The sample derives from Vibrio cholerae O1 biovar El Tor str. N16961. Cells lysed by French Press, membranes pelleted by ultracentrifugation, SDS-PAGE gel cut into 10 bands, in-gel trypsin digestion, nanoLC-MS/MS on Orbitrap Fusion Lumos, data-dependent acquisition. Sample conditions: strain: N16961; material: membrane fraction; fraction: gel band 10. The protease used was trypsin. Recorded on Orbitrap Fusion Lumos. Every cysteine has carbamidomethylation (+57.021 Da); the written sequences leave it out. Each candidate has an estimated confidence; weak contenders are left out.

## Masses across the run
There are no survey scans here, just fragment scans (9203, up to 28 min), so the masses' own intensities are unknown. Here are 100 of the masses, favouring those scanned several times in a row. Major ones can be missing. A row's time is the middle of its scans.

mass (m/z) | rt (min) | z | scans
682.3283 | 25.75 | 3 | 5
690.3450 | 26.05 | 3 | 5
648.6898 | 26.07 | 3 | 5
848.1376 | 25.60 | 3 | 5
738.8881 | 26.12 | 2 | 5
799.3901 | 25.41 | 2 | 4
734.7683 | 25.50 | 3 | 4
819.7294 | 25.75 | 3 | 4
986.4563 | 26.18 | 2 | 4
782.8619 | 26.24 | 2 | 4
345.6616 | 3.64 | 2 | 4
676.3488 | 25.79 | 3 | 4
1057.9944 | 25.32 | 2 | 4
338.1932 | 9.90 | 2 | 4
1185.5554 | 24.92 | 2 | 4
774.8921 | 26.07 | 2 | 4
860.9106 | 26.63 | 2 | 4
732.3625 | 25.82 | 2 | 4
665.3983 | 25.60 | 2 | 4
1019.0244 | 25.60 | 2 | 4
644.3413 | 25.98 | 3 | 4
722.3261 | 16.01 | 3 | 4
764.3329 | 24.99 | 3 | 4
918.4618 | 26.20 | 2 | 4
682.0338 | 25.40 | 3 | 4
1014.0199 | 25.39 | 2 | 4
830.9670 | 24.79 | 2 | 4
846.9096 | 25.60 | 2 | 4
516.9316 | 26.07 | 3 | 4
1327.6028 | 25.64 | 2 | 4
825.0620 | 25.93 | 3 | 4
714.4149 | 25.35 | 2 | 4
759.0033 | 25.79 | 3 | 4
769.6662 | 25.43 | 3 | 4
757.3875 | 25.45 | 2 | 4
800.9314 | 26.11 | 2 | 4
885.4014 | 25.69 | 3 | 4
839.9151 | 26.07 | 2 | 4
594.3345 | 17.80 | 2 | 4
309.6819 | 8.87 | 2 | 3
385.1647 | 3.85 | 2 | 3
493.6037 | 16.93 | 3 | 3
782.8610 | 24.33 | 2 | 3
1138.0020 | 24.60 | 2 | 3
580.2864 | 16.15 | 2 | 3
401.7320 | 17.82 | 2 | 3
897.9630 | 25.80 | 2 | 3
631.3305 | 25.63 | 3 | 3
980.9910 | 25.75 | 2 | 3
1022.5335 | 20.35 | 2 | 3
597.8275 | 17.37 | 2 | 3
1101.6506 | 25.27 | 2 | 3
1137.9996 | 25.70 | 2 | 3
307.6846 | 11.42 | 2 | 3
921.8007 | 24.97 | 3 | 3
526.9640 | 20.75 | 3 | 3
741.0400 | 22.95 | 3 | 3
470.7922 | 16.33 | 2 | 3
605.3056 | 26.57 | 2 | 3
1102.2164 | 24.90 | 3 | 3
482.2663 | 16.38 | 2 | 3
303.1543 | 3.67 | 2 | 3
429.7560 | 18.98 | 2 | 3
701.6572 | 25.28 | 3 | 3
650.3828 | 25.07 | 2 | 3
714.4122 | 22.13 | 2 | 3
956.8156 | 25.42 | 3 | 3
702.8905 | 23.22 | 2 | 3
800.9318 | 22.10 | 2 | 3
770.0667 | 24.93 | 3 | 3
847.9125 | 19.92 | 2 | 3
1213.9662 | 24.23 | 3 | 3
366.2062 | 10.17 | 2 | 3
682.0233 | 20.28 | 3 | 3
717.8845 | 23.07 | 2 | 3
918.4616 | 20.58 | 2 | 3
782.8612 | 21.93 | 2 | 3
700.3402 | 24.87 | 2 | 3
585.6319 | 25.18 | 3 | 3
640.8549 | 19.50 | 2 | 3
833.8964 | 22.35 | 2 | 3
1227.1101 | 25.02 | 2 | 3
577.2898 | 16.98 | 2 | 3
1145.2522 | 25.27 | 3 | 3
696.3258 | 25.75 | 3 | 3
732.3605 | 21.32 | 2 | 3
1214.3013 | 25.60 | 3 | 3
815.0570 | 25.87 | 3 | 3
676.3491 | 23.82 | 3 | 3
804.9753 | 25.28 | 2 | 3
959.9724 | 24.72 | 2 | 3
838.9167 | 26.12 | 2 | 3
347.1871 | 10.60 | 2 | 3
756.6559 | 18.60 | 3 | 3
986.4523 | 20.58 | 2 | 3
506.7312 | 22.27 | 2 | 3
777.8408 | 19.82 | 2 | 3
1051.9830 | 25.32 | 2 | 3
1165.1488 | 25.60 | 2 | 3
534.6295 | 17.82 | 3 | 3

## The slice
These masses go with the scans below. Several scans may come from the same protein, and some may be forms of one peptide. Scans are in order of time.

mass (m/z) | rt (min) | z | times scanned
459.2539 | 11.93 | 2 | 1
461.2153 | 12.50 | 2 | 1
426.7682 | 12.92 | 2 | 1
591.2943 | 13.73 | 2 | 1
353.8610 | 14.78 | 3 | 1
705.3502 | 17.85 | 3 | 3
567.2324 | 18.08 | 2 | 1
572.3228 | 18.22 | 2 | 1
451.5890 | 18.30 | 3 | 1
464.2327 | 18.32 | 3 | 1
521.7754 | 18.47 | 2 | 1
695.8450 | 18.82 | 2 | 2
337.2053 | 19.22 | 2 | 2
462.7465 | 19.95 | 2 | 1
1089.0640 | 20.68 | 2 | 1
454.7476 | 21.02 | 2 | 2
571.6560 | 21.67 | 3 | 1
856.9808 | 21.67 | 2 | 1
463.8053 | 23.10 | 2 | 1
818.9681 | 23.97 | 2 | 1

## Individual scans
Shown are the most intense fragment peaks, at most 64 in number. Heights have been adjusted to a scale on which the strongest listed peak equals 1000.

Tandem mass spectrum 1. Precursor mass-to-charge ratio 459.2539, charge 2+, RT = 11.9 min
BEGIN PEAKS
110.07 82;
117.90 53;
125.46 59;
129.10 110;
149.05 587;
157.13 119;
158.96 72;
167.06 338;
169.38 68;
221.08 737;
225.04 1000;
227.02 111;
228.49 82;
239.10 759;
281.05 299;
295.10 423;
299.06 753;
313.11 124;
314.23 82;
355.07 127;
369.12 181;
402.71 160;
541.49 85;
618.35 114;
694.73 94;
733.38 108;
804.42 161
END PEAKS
Fragment annotation: a2 (157.13); y7++ (402.71); y5 (618.35); y6 (733.38); y7 (804.42)
Putative peptide: IADSDKLR
How sure: fairly confident
Close rivals: none found

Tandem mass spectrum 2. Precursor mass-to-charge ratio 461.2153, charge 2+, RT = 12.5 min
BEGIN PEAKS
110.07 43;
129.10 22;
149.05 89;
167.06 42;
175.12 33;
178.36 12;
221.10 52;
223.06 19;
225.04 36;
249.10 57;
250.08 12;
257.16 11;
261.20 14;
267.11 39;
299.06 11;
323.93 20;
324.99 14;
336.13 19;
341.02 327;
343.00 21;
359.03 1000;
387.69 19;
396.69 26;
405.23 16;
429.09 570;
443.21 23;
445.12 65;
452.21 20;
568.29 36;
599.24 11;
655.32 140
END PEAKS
Fragment annotation: immonium H (110.07); y1 (175.12); b2-H2O (249.10); y2-NH3 (257.16); b2 (267.11); b3-H2O (336.13); y6-H2O++ (387.69); y6++ (396.69); y3 (405.23); precursor-H2O++ (452.21); y4 (568.29); y5 (655.32)
Putative peptide: EHSYMVR
How sure: confident
Close rivals: none found

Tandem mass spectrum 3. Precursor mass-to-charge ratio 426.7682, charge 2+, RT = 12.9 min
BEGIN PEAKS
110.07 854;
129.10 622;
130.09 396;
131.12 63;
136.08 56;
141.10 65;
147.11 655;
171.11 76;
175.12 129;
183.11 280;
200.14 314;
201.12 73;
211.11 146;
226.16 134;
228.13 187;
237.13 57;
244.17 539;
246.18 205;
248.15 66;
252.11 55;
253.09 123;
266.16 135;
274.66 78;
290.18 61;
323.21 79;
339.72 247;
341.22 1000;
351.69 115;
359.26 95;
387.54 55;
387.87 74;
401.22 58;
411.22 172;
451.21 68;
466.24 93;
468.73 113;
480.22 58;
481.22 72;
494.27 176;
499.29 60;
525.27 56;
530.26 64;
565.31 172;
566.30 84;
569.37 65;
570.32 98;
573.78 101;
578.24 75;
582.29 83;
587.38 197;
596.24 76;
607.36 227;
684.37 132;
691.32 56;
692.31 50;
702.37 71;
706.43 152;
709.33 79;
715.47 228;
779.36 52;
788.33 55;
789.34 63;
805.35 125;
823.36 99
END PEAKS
Fragment annotation: immonium H (110.07); y1-H2O (129.10); y1-NH3 (130.09); y1 (147.11); y2 (246.18); b2-H2O (248.15); b2 (266.16); y3 (359.26); b4 (494.27); y5-H2O (569.37); y5 (587.38); b5 (607.36); b6 (706.43); y6 (715.47)
Putative peptide: HKLDLVK
How sure: confident
Close rivals: none found

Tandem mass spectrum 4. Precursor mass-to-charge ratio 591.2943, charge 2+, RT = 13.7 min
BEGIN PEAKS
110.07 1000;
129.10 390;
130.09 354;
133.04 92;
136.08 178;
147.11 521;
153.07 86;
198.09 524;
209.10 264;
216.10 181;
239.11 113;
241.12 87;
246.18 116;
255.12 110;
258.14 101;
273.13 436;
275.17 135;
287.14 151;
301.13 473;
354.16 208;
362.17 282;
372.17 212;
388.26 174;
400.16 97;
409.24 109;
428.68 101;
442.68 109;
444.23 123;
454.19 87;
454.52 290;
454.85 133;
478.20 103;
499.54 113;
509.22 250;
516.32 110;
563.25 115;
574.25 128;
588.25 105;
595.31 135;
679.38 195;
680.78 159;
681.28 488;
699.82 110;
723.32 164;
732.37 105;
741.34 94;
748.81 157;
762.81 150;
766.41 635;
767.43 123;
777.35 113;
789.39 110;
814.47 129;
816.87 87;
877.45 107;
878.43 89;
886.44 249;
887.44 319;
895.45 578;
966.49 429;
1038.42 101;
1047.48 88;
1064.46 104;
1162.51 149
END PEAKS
Fragment annotation: y1-H2O (129.10); y1-NH3 (130.09); immonium Y (136.08); y1 (147.11); b3-H2O (198.09); b3 (216.10); y2-NH3 (258.14); y2 (275.17); b4 (287.14); y3 (388.26); y4 (516.32); y5 (679.38); y6 (766.41); y7-H2O (877.45); y7-NH3 (878.43); y7 (895.45); y8 (966.49)
Putative peptide: GSAAESYQLQK
How sure: confident
Close rivals: none found

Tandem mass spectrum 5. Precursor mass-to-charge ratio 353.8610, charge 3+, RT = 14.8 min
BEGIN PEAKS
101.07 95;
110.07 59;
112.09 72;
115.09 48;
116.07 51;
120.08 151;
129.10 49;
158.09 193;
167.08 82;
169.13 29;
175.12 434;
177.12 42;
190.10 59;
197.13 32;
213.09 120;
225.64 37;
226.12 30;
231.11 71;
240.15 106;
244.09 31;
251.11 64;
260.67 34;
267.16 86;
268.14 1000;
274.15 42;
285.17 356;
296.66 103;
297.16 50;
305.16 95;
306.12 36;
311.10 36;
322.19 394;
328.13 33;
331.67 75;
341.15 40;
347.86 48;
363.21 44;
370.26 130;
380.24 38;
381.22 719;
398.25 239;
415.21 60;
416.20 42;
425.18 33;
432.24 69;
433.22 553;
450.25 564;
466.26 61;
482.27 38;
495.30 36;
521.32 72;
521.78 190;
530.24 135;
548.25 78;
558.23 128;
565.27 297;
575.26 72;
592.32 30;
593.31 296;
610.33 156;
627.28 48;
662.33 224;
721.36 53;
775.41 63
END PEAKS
Fragment annotation: a1 (101.07); immonium R-NH3 (112.09); immonium F (120.08); y1-NH3 (158.09); y1 (175.12); int. PD (213.09); int. DQ (244.09); b2-H2O (267.16); b2-NH3 (268.14); b2 (285.17); b5-H2O++ (296.66); y2-NH3 (305.16); y2 (322.19); y5++ (331.67); int. PDQ (341.15); precursor-H2O+++ (347.86); a3 (370.26); b3-H2O (380.24); b3-NH3 (381.22); b3 (398.25); y3-H2O (432.24); y3-NH3 (433.22); y3 (450.25); y7++ (466.26); int. RLPD (482.27); b4 (495.30); y4-NH3 (548.25); y4 (565.27); b5-H2O (592.32); b5-NH3 (593.31); b5 (610.33); y5 (662.33); b6-NH3 (721.36); y6 (775.41)
Putative peptide: QRLPDQFR
How sure: confident
Close rivals: none found

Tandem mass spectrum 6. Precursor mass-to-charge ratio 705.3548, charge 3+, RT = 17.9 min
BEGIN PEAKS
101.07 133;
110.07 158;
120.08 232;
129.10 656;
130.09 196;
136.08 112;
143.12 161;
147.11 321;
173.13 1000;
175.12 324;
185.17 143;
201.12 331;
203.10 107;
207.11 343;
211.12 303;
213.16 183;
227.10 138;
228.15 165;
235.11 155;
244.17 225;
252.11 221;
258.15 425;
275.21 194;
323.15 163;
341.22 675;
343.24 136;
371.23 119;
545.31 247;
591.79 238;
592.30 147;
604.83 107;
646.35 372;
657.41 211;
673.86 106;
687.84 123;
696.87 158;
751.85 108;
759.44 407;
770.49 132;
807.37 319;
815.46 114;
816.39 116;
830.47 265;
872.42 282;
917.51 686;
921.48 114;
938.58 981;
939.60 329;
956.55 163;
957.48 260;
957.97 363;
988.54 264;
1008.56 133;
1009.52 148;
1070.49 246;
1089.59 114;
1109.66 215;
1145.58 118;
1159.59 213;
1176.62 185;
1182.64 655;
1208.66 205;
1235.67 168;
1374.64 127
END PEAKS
Fragment annotation: immonium Q (101.07); immonium H (110.07); y1-H2O (129.10); y1-NH3 (130.09); y1 (147.11); a2 (173.13); b2 (201.12); b3 (258.15); y2 (275.21); a4 (343.24); b4 (371.23); y13++ (751.85); y14-NH3++ (807.37); y15++ (872.42); y8 (921.48); y17++ (957.48); y17++ iso1 (957.97); y10 (1145.58); y12 (1374.64)
Putative peptide: SIGLIQQDNSHDAMSEIKK
How sure: confident
Close rivals: none found

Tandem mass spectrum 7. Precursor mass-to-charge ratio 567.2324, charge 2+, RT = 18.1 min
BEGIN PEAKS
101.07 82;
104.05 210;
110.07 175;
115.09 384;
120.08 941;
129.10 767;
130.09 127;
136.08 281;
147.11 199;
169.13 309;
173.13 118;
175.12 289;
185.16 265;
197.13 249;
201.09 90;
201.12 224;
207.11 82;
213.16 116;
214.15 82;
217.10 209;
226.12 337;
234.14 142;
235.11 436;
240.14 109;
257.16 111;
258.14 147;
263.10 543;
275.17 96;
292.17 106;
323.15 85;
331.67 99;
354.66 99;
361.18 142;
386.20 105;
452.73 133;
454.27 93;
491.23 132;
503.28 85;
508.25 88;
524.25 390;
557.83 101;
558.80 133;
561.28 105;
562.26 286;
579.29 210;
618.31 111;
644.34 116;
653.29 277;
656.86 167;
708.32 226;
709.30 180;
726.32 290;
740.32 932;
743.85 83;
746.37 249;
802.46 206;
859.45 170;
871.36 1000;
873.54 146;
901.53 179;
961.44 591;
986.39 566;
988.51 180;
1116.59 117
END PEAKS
Fragment annotation: immonium M (104.05); immonium F (120.08); immonium Y (136.08); y1 (175.12); a2 (235.11); b2 (263.10); y3 (361.18); y4 (524.25); y5 (653.29); y6 (740.32); y7 (871.36); y8 (986.39)
Putative peptide: FDMSEYGER
How sure: confident
Close rivals: none found
Looks chimeric with: QIHEAM(ox)PQPVKELGADVEQK/4 at m/z 566.54, with y1 (147.11); y2 (275.17); y4 (503.28); b4 (508.25); b5 (579.29); y5 (618.31); b6 (726.32); y7 (746.37); y8 (859.45); y10 (1116.59)

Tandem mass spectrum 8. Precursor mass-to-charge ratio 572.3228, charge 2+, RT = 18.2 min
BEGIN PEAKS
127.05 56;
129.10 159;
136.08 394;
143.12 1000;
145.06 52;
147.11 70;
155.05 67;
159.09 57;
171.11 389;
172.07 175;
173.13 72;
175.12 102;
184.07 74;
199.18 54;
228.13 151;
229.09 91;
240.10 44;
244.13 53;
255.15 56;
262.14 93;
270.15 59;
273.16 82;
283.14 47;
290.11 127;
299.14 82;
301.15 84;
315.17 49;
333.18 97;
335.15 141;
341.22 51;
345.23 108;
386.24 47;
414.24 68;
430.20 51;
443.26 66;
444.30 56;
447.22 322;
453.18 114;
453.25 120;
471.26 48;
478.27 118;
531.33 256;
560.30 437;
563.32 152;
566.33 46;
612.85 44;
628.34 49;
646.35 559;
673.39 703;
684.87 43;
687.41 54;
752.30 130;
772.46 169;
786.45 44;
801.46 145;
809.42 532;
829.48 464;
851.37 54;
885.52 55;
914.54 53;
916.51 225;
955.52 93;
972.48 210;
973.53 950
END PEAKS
Fragment annotation: int. GS-H2O (127.05); y1-H2O (129.10); a2 (143.12); int. GS (145.06); y1 (147.11); b2 (171.11); b3 (228.13); y2-H2O (244.13); y2 (262.14); int. GSGV (301.15); b4 (315.17); y3 (333.18); int. IIN (341.22); y4-NH3 (430.20); a6 (443.26); y4 (447.22); b6-H2O (453.25); b6 (471.26); y10-H2O++ (478.27); y5 (560.30); precursor-H2O++ (563.32); b7-H2O (566.33); y6 (673.39); y7 (772.46); y8 (829.48); y9 (916.51); y10-H2O (955.52); y10 (973.53)
Putative peptide: GLGSGVIINADK
How sure: confident
Close rivals: none found
Looks chimeric with: GNYYDSVGLR/2 at m/z 572.28, with b2 (172.07); y1 (175.12); y3 (345.23); y4 (444.30); y5 (531.33); y6 (646.35); y7 (809.42); y8 (972.48)

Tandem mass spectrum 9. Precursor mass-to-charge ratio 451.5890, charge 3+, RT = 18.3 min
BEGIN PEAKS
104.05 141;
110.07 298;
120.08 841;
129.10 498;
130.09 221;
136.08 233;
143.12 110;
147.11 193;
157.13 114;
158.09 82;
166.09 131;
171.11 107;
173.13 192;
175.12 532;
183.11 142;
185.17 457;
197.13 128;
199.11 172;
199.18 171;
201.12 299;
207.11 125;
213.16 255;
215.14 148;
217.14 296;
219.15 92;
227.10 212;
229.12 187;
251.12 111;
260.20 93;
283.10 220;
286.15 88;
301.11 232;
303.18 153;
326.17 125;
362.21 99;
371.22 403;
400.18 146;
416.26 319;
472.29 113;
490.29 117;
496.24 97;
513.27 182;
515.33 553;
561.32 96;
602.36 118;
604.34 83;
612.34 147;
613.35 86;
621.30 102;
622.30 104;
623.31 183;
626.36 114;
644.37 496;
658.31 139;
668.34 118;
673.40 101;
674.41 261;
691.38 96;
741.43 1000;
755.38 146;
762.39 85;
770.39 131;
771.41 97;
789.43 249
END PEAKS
Fragment annotation: y1-NH3 (158.09); y1 (175.12); a2 (185.17); b2 (213.16); int. EGN-H2O (283.10); y2-NH3 (286.15); int. EGN (301.11); y2 (303.18); int. VPE (326.17); y6-H2O++ (362.21); y6++ (371.22); int. VEGN (400.18); y3 (416.26); b5-NH3 (496.24); b5 (513.27); y4 (515.33); b6 (612.34); y5-H2O (626.36); y5 (644.37); b7-H2O (691.38); y6 (741.43)
Putative peptide: IVEGNVPEVIQR
How sure: confident
Close rivals: none found

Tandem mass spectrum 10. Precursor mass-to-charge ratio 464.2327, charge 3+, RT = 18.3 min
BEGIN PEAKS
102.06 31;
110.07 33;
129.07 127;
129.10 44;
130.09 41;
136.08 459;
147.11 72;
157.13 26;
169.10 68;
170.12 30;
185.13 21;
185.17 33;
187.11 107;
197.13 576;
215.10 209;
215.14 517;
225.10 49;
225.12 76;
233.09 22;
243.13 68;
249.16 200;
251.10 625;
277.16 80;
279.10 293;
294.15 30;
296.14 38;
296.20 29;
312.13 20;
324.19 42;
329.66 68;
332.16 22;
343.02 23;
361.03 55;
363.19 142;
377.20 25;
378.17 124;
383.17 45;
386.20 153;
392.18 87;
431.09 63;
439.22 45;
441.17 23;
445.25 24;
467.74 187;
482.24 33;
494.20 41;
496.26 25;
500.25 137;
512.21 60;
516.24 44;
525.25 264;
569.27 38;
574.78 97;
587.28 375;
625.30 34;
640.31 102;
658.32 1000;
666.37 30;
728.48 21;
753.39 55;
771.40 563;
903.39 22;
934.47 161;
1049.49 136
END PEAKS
Fragment annotation: a1 (102.06); immonium H (110.07); y1-H2O (129.10); y1-NH3 (130.09); immonium Y (136.08); y1 (147.11); int. LA-CO (157.13); int. LA (185.13); int. VD-CO (187.11); int. VD (215.10); a2 (215.14); int. SH (225.10); b2-H2O (225.12); b2 (243.13); int. YL-CO (249.16); int. DY-CO (251.10); int. YL (277.16); int. DY (279.10); y5++ (294.15); int. ASH (296.14); int. SHS (312.13); b3-H2O (324.19); y6++ (329.66); y3 (363.19); y7-H2O++ (377.20); int. VDY (378.17); int. ASHS (383.17); y7++ (386.20); int. DYL (392.18); b4-H2O (439.22); int. SHSE (441.17); y8++ (467.74); y4-H2O (482.24); y4 (500.25); y9-H2O++ (516.24); y9++ (525.25); y5-H2O (569.27); y10++ (574.78); y5 (587.28); y6-H2O (640.31); y6 (658.32); y7-H2O (753.39); y7 (771.40); y8 (934.47); y9 (1049.49)
Putative peptide: EIVDYLASHSEK
How sure: confident
Close rivals: none found

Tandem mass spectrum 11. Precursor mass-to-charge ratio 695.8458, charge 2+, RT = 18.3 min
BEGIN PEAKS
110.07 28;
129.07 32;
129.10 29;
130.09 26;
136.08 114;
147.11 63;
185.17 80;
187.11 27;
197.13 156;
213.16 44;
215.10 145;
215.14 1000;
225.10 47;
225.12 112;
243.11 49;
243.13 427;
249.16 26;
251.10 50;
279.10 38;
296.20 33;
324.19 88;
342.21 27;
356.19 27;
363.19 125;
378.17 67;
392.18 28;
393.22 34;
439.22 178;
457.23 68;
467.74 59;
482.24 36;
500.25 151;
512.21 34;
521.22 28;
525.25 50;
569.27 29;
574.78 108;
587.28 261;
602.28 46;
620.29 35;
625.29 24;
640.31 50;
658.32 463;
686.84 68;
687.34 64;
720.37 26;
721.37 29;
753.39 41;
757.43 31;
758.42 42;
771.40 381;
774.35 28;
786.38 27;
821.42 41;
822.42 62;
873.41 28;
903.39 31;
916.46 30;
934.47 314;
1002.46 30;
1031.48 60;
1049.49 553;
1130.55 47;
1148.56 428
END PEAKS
Same neutral mass as scan 10, at another charge and at about the same time. The peaks in common include that scan's y5, y6, y7, y8, y8++, y9, y9++ and y10++.
Fragment annotation: immonium H (110.07); y1-H2O (129.10); y1-NH3 (130.09); immonium Y (136.08); y1 (147.11); int. IV-CO (185.17); int. VD-CO (187.11); int. IV (213.16); int. VD (215.10); a2 (215.14); int. SH (225.10); b2-H2O (225.12); b2 (243.13); int. DY-CO (251.10); int. DY (279.10); b3-H2O (324.19); b3 (342.21); y3 (363.19); int. VDY (378.17); int. DYL (392.18); b4-H2O (439.22); b4 (457.23); y8++ (467.74); y4-H2O (482.24); y4 (500.25); y9++ (525.25); y5-H2O (569.27); y10++ (574.78); y5 (587.28); b5-H2O (602.28); b5 (620.29); y6-H2O (640.31); y6 (658.32); precursor-H2O++ (686.84); precursor-NH3++ (687.34); y7-H2O (753.39); y7 (771.40); y8-H2O (916.46); y8 (934.47); y9-H2O (1031.48); y9 (1049.49); y10-H2O (1130.55); y10 (1148.56)
Putative peptide: EIVDYLASHSEK
How sure: confident
Close rivals: none found

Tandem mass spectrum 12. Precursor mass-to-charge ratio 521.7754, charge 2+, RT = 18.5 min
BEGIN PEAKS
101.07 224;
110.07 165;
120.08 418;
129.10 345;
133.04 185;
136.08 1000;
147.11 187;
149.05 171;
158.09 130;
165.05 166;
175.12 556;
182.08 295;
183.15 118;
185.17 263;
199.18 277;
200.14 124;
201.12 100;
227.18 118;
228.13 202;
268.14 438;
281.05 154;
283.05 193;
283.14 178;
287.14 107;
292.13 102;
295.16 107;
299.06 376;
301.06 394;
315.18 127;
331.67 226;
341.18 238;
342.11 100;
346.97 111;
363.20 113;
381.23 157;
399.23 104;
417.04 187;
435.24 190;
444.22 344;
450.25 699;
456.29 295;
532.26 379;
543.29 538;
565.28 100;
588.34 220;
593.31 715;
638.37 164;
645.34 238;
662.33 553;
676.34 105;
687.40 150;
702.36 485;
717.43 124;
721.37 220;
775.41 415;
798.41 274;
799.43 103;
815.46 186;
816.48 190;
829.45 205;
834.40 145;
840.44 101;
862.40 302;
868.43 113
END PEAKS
Against scan 5, this peptide measures about 17.02 Da lighter. Shared peaks include scan 5's y1, y3, y4, y5, y5++ and y6. Shifted by that mass: that scan's b2 to 268.14, b3 to 381.23, b5 to 593.31.
Fragment annotation: immonium Q (101.07); immonium F (120.08); y1-NH3 (158.09); y1 (175.12); b2 (268.14); y4++ (283.14); y5++ (331.67); b3 (381.23); y3 (450.25); y4 (565.28); b5 (593.31); y5 (662.33); b6 (721.37); y6 (775.41); a7 (840.44); b7 (868.43)
Putative peptide: (pyro)-QRLPDQFR
How sure: confident
Close rivals: none found

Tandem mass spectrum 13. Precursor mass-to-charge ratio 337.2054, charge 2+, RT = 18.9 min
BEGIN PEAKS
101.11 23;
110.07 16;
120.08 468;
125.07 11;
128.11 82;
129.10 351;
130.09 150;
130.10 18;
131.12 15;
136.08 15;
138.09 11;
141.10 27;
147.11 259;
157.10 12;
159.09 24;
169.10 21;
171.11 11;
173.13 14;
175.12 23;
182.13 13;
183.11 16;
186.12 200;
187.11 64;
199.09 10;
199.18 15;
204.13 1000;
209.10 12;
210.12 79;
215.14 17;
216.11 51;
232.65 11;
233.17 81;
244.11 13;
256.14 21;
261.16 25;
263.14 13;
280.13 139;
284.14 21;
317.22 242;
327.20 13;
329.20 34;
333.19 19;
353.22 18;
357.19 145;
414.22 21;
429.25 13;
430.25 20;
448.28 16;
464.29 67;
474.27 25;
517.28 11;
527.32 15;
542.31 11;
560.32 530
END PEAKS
Fragment annotation: nothing assigned
Putative peptide: unidentified

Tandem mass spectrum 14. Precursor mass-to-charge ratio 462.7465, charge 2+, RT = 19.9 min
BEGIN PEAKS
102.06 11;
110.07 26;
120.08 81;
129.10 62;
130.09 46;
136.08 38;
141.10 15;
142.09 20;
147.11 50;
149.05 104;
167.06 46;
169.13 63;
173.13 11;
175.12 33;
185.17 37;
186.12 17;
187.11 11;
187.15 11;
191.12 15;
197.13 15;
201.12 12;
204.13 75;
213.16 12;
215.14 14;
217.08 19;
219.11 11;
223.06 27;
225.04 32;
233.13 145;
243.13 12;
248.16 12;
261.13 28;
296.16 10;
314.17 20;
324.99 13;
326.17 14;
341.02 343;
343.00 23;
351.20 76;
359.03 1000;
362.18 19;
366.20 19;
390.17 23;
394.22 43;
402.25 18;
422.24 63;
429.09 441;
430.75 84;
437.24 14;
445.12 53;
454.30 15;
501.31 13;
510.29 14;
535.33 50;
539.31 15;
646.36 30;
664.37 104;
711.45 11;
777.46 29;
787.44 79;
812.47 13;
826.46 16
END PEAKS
Fragment annotation: immonium E (102.06); immonium F (120.08); y1-H2O (129.10); y1-NH3 (130.09); y1 (147.11); y2-H2O (186.12); y2-NH3 (187.11); b2-CH4SO (197.13); y2 (204.13); a2 (233.13); b2 (261.13); int. ELA-H2O (296.16); int. ELA (314.17); b3-CH4SO (326.17); y3 (351.20); b3 (390.17); y4 (422.24); precursor-CH4SO++ (430.75); b5-CH4SO (510.29); y5 (535.33); y6-H2O (646.36); y6 (664.37); y7 (777.46)
Putative peptide: M(ox)IELAFGK
How sure: confident
Close rivals: none found

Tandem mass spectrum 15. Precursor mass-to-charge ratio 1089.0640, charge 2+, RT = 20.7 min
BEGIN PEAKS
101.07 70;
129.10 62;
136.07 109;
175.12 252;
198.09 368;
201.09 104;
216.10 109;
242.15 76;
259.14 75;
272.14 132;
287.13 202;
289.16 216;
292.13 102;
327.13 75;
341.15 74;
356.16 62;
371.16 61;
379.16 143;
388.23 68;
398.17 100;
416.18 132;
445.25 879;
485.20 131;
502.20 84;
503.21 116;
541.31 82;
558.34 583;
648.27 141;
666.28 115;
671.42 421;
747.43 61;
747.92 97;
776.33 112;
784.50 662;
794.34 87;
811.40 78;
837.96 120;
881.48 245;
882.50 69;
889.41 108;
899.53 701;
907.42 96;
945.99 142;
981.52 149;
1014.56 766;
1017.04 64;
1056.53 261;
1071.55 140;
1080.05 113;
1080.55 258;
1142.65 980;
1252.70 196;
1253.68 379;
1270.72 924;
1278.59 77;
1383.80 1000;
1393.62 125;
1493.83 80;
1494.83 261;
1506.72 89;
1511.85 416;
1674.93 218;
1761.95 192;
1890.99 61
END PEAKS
Relative to scan 4, this peptide measures about 995.54 Da heavier. Shared peaks include that scan's b3 and b4. Shifted by that mass: that scan's y1 to 1142.65 (y10 here), y2 to 1270.72 (y11 here), y3 to 1383.80 (y12 here), y4 to 1511.85 (y13 here), y5 to 1674.93 (y14 here).
Fragment annotation: immonium Q (101.07); immonium Y (136.07); y1 (175.12); b3-H2O (198.09); int. AE (201.09); b3 (216.10); int. QL (242.15); a4 (259.14); y2-NH3 (272.14); b4 (287.13); y2 (289.16); int. YQ (292.13); int. SYQ (379.16); y3 (388.23); b5-H2O (398.17); b5 (416.18); y4 (445.25); b6-H2O (485.20); b6 (503.21); y5-NH3 (541.31); y5 (558.34); b7-H2O (648.27); b7 (666.28); y6 (671.42); y13-H2O++ (747.43); y13-NH3++ (747.92); b8-H2O (776.33); y7 (784.50); b8 (794.34); y14++ (837.96); y15++ (881.48); y8-NH3 (882.50); b9-H2O (889.41); y8 (899.53); b9 (907.42); y16++ (945.99); y17++ (981.52); y9 (1014.56); y18++ (1017.04); precursor-H2O++ (1080.05); precursor-NH3++ (1080.55); y10 (1142.65); y11-H2O (1252.70); y11-NH3 (1253.68); y11 (1270.72); b12 (1278.59); y12 (1383.80); b13 (1393.62); y13-H2O (1493.83); y13-NH3 (1494.83); b14 (1506.72); y13 (1511.85); y14 (1674.93); y15 (1761.95); y16 (1890.99)
Putative peptide: GSAAESYQLQKDDIIIGVNR
How sure: confident
Close rivals: none found

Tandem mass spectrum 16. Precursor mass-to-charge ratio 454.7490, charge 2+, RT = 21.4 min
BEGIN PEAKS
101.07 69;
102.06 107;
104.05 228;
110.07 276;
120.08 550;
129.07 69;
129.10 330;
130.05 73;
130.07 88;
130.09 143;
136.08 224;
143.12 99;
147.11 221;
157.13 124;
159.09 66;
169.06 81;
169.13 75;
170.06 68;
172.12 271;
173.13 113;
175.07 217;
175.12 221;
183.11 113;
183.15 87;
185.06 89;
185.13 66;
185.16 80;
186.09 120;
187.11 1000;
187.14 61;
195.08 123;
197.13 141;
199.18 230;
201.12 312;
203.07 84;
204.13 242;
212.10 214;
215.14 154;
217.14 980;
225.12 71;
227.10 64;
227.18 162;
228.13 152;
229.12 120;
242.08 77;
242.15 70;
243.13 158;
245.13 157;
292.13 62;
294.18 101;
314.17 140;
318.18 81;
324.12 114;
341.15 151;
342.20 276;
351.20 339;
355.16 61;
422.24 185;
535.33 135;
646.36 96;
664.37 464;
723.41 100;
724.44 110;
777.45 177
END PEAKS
Compared with scan 14, the neutral mass is about 16.00 Da lighter. Recurring here: that scan's y1, y2, y3, y4, y5, y6 and y7. Moved by the same mass: scan 14's b2 to 245.13.
Fragment annotation: immonium E (102.06); immonium M (104.05); immonium F (120.08); y1-H2O (129.10); y1-NH3 (130.09); y1 (147.11); int. LA-CO (157.13); int. LA (185.13); y2-NH3 (187.11); y2 (204.13); int. IE-CO (215.14); a2 (217.14); int. IE-H2O (225.12); int. IE (243.13); b2 (245.13); int. ELA (314.17); y3 (351.20); y4 (422.24); y5 (535.33); y6-H2O (646.36); y6 (664.37); y7 (777.45)
Putative peptide: MIELAFGK
How sure: confident
Close rivals: none found

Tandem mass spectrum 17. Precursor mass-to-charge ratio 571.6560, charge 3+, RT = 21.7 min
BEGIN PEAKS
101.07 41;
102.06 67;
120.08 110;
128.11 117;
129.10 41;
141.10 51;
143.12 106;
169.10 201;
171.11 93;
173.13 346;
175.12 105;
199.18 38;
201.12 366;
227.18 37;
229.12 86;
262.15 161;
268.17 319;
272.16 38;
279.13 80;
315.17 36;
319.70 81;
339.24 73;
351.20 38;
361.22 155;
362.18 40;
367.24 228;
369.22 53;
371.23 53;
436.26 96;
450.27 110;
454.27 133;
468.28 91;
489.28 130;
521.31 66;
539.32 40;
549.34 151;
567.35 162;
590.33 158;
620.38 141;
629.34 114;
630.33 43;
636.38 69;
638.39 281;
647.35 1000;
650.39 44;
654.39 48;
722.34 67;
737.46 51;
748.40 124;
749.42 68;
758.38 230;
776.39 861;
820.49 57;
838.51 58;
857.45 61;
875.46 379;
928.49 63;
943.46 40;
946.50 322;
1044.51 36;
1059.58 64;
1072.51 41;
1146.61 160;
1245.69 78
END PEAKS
Fragment annotation: immonium Q (101.07); immonium E (102.06); int. PA-CO (141.10); int. AV-CO (143.12); int. PA (169.10); int. AV (171.11); a2 (173.13); y1 (175.12); b2 (201.12); int. VE (229.12); y2 (262.15); int. PAV (268.17); int. SIA (272.16); y6-H2O++ (315.17); b4-H2O (351.20); y3 (361.22); int. PAVV (367.24); b4 (369.22); int. VSIA (371.23); b5-H2O (450.27); int. PAVVS (454.27); b5 (468.28); y4 (489.28); b6-H2O (549.34); b6 (567.35); y5 (590.33); y6-H2O (629.34); b7-H2O (636.38); y6 (647.35); b7 (654.39); y7-H2O (758.38); y7 (776.39); b9-H2O (820.49); b9 (838.51); y8-H2O (857.45); y8 (875.46); y9-H2O (928.49); y9 (946.50); y10 (1059.58); y11 (1146.61); y12 (1245.69)
Putative peptide: VTPAVVSIAVEGTQVSR
How sure: confident
Close rivals: none found

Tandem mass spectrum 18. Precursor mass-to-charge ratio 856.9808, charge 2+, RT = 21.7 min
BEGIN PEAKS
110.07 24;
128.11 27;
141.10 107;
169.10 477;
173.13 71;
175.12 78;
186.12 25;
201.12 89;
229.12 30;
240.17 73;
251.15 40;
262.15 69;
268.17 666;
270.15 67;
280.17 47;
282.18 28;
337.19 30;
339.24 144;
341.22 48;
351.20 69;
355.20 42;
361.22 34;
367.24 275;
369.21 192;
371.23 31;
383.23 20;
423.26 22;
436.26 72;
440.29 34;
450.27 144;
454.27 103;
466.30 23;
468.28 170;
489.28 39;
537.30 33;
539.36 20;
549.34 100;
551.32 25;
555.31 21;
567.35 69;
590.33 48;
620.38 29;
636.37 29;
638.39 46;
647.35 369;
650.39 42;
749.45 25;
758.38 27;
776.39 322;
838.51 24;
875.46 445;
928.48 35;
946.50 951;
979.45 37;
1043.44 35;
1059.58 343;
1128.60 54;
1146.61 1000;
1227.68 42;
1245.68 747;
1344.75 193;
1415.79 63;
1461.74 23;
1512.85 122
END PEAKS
Same neutral mass as scan 17, at another charge and at about the same time. The peaks in common include scan 17's y5, y6, y7, y8, y9, y10, y11 and y12.
Fragment annotation: int. PA-CO (141.10); int. PA (169.10); a2 (173.13); y1 (175.12); b2 (201.12); int. VE (229.12); y2 (262.15); int. PAV (268.17); int. TPA (270.15); b3-H2O (280.17); a4 (341.22); b4-H2O (351.20); y3 (361.22); int. PAVV (367.24); b4 (369.21); int. VSIA (371.23); a5 (440.29); b5-H2O (450.27); int. PAVVS (454.27); b5 (468.28); y4 (489.28); a6 (539.36); b6-H2O (549.34); b6 (567.35); y5 (590.33); b7-H2O (636.37); y6 (647.35); y7-H2O (758.38); y7 (776.39); b9 (838.51); y8 (875.46); y9-H2O (928.48); y9 (946.50); y10 (1059.58); y11-H2O (1128.60); y11 (1146.61); y12-H2O (1227.68); y12 (1245.68); y13 (1344.75); y14 (1415.79); y15 (1512.85)
Putative peptide: VTPAVVSIAVEGTQVSR
How sure: confident
Close rivals: none found

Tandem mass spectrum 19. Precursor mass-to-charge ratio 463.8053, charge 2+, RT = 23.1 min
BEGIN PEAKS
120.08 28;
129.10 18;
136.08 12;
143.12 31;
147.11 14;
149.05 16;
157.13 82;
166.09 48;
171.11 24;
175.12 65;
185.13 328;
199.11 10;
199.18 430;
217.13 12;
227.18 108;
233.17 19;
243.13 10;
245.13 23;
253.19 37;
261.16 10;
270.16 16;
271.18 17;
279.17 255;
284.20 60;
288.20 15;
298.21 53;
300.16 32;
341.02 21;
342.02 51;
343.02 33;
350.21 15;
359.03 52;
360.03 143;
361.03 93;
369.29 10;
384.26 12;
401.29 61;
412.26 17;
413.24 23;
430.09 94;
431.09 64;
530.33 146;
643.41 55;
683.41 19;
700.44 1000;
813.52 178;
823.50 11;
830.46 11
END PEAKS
Fragment annotation: int. LG-CO (143.12); int. LG (171.11); y1 (175.12); a2 (199.18); b2 (227.18); int. IE (243.13); y2-NH3 (271.18); b3 (284.20); y2 (288.20); int. GIE (300.16); y3-NH3 (384.26); y3 (401.29); int. LGIE (413.24); y4 (530.33); y5 (643.41); y6-NH3 (683.41); y6 (700.44); y7 (813.52)
Putative peptide: LLGIELLR
How sure: confident
Close rivals: none found

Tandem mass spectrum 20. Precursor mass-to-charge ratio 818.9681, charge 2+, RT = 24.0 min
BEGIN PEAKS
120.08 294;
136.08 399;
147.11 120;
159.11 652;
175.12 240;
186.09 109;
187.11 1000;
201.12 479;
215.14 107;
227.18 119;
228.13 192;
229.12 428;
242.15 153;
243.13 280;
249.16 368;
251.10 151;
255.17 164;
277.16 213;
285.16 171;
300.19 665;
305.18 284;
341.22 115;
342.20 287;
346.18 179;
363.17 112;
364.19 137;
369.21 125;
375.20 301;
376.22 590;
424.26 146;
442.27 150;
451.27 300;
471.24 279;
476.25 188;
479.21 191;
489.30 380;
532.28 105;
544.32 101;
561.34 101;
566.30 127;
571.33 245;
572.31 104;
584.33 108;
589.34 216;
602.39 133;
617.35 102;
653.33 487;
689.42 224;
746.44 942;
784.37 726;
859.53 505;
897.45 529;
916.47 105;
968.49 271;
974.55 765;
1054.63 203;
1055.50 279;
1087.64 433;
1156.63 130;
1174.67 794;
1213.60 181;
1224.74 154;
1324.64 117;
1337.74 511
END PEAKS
Fragment annotation: immonium Y (136.08); y1 (147.11); a2 (159.11); b2 (187.11); int. SL (201.12); int. LL (227.18); int. LD (229.12); int. LAG (242.15); int. IY-CO (249.16); int. YS (251.10); int. IY (277.16); b3 (300.19); y3 (305.18); int. LDI (342.20); int. IYS-H2O (346.18); int. IYS (364.19); y4 (376.22); int. YSLD (479.21); y5 (489.30); b5-H2O (532.28); y11++ (544.32); y6 (602.39); y7 (689.42); y8 (746.44); y9 (859.53); y10 (974.55); y11 (1087.64); y12 (1174.67); y13 (1337.74)
Putative peptide: SVIYSLDIGSLLAGTK
How sure: fairly confident
Close rivals: none found

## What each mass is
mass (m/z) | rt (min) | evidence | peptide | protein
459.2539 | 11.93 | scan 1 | IADSDKLR | peptidase Do (Q9KUF5)
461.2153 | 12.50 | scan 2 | EHSYMVR | Hemerythrin-like domain-containing protein (Q9KPK9)
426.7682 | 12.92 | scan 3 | HKLDLVK | Hemerythrin-like domain-containing protein (Q9KPK9)
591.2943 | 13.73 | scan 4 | GSAAESYQLQK | peptidase Do (Q9KUF5)
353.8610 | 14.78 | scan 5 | QRLPDQFR | peptidase Do (Q9KUF5)
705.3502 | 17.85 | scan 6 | SIGLIQQDNSHDAMSEIKK | ATP-dependent Clp protease, ATP-binding subunit ClpA (Q9KSW2)
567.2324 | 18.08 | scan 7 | FDMSEYGER | ATP-dependent Clp protease, ATP-binding subunit ClpA (Q9KSW2)
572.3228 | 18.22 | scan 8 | GLGSGVIINADK | peptidase Do (Q9KUF5)
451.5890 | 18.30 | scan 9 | IVEGNVPEVIQR | ATP-dependent Clp protease, ATP-binding subunit ClpA (Q9KSW2)
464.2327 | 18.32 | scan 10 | EIVDYLASHSEK | Hemerythrin-like domain-containing protein (Q9KPK9)
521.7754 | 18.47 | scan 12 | (pyro)-QRLPDQFR | peptidase Do (Q9KUF5)
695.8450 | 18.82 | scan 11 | EIVDYLASHSEK | Hemerythrin-like domain-containing protein (Q9KPK9)
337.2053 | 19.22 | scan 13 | no label | -
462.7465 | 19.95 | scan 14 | M(ox)IELAFGK | ratA
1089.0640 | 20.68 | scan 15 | GSAAESYQLQKDDIIIGVNR | peptidase Do (Q9KUF5)
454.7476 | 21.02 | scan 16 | MIELAFGK | ratA
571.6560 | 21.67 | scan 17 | VTPAVVSIAVEGTQVSR | peptidase Do (Q9KUF5)
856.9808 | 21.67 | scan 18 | VTPAVVSIAVEGTQVSR | peptidase Do (Q9KUF5)
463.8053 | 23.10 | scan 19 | LLGIELLR | ATP-dependent Clp protease, ATP-binding subunit ClpA (Q9KSW2)
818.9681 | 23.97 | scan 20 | SVIYSLDIGSLLAGTK | ATP-dependent Clp protease, ATP-binding subunit ClpA (Q9KSW2)

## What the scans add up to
- Scans 1, 4, 5, 8, 12, 15, 17 and 18: 6 peptides of peptidase Do (VC_0566, Q9KUF5). These scans cover residues 48-72, 91-102, 157-164 and 401-420 of its 456 residues.
- Scans 2, 3, 10 and 11: 3 peptides of Hemerythrin-like domain-containing protein (VC_2358, Q9KPK9). These scans cover residues 39-45, 52-58 and 70-81 of its 213 residues.
- Scans 6, 7, 9, 19 and 20: 5 peptides of ATP-dependent Clp protease, ATP-binding subunit ClpA (VC_1144, Q9KSW2). These scans cover residues 234-261, 514-530 and 619-637 of its 756 residues.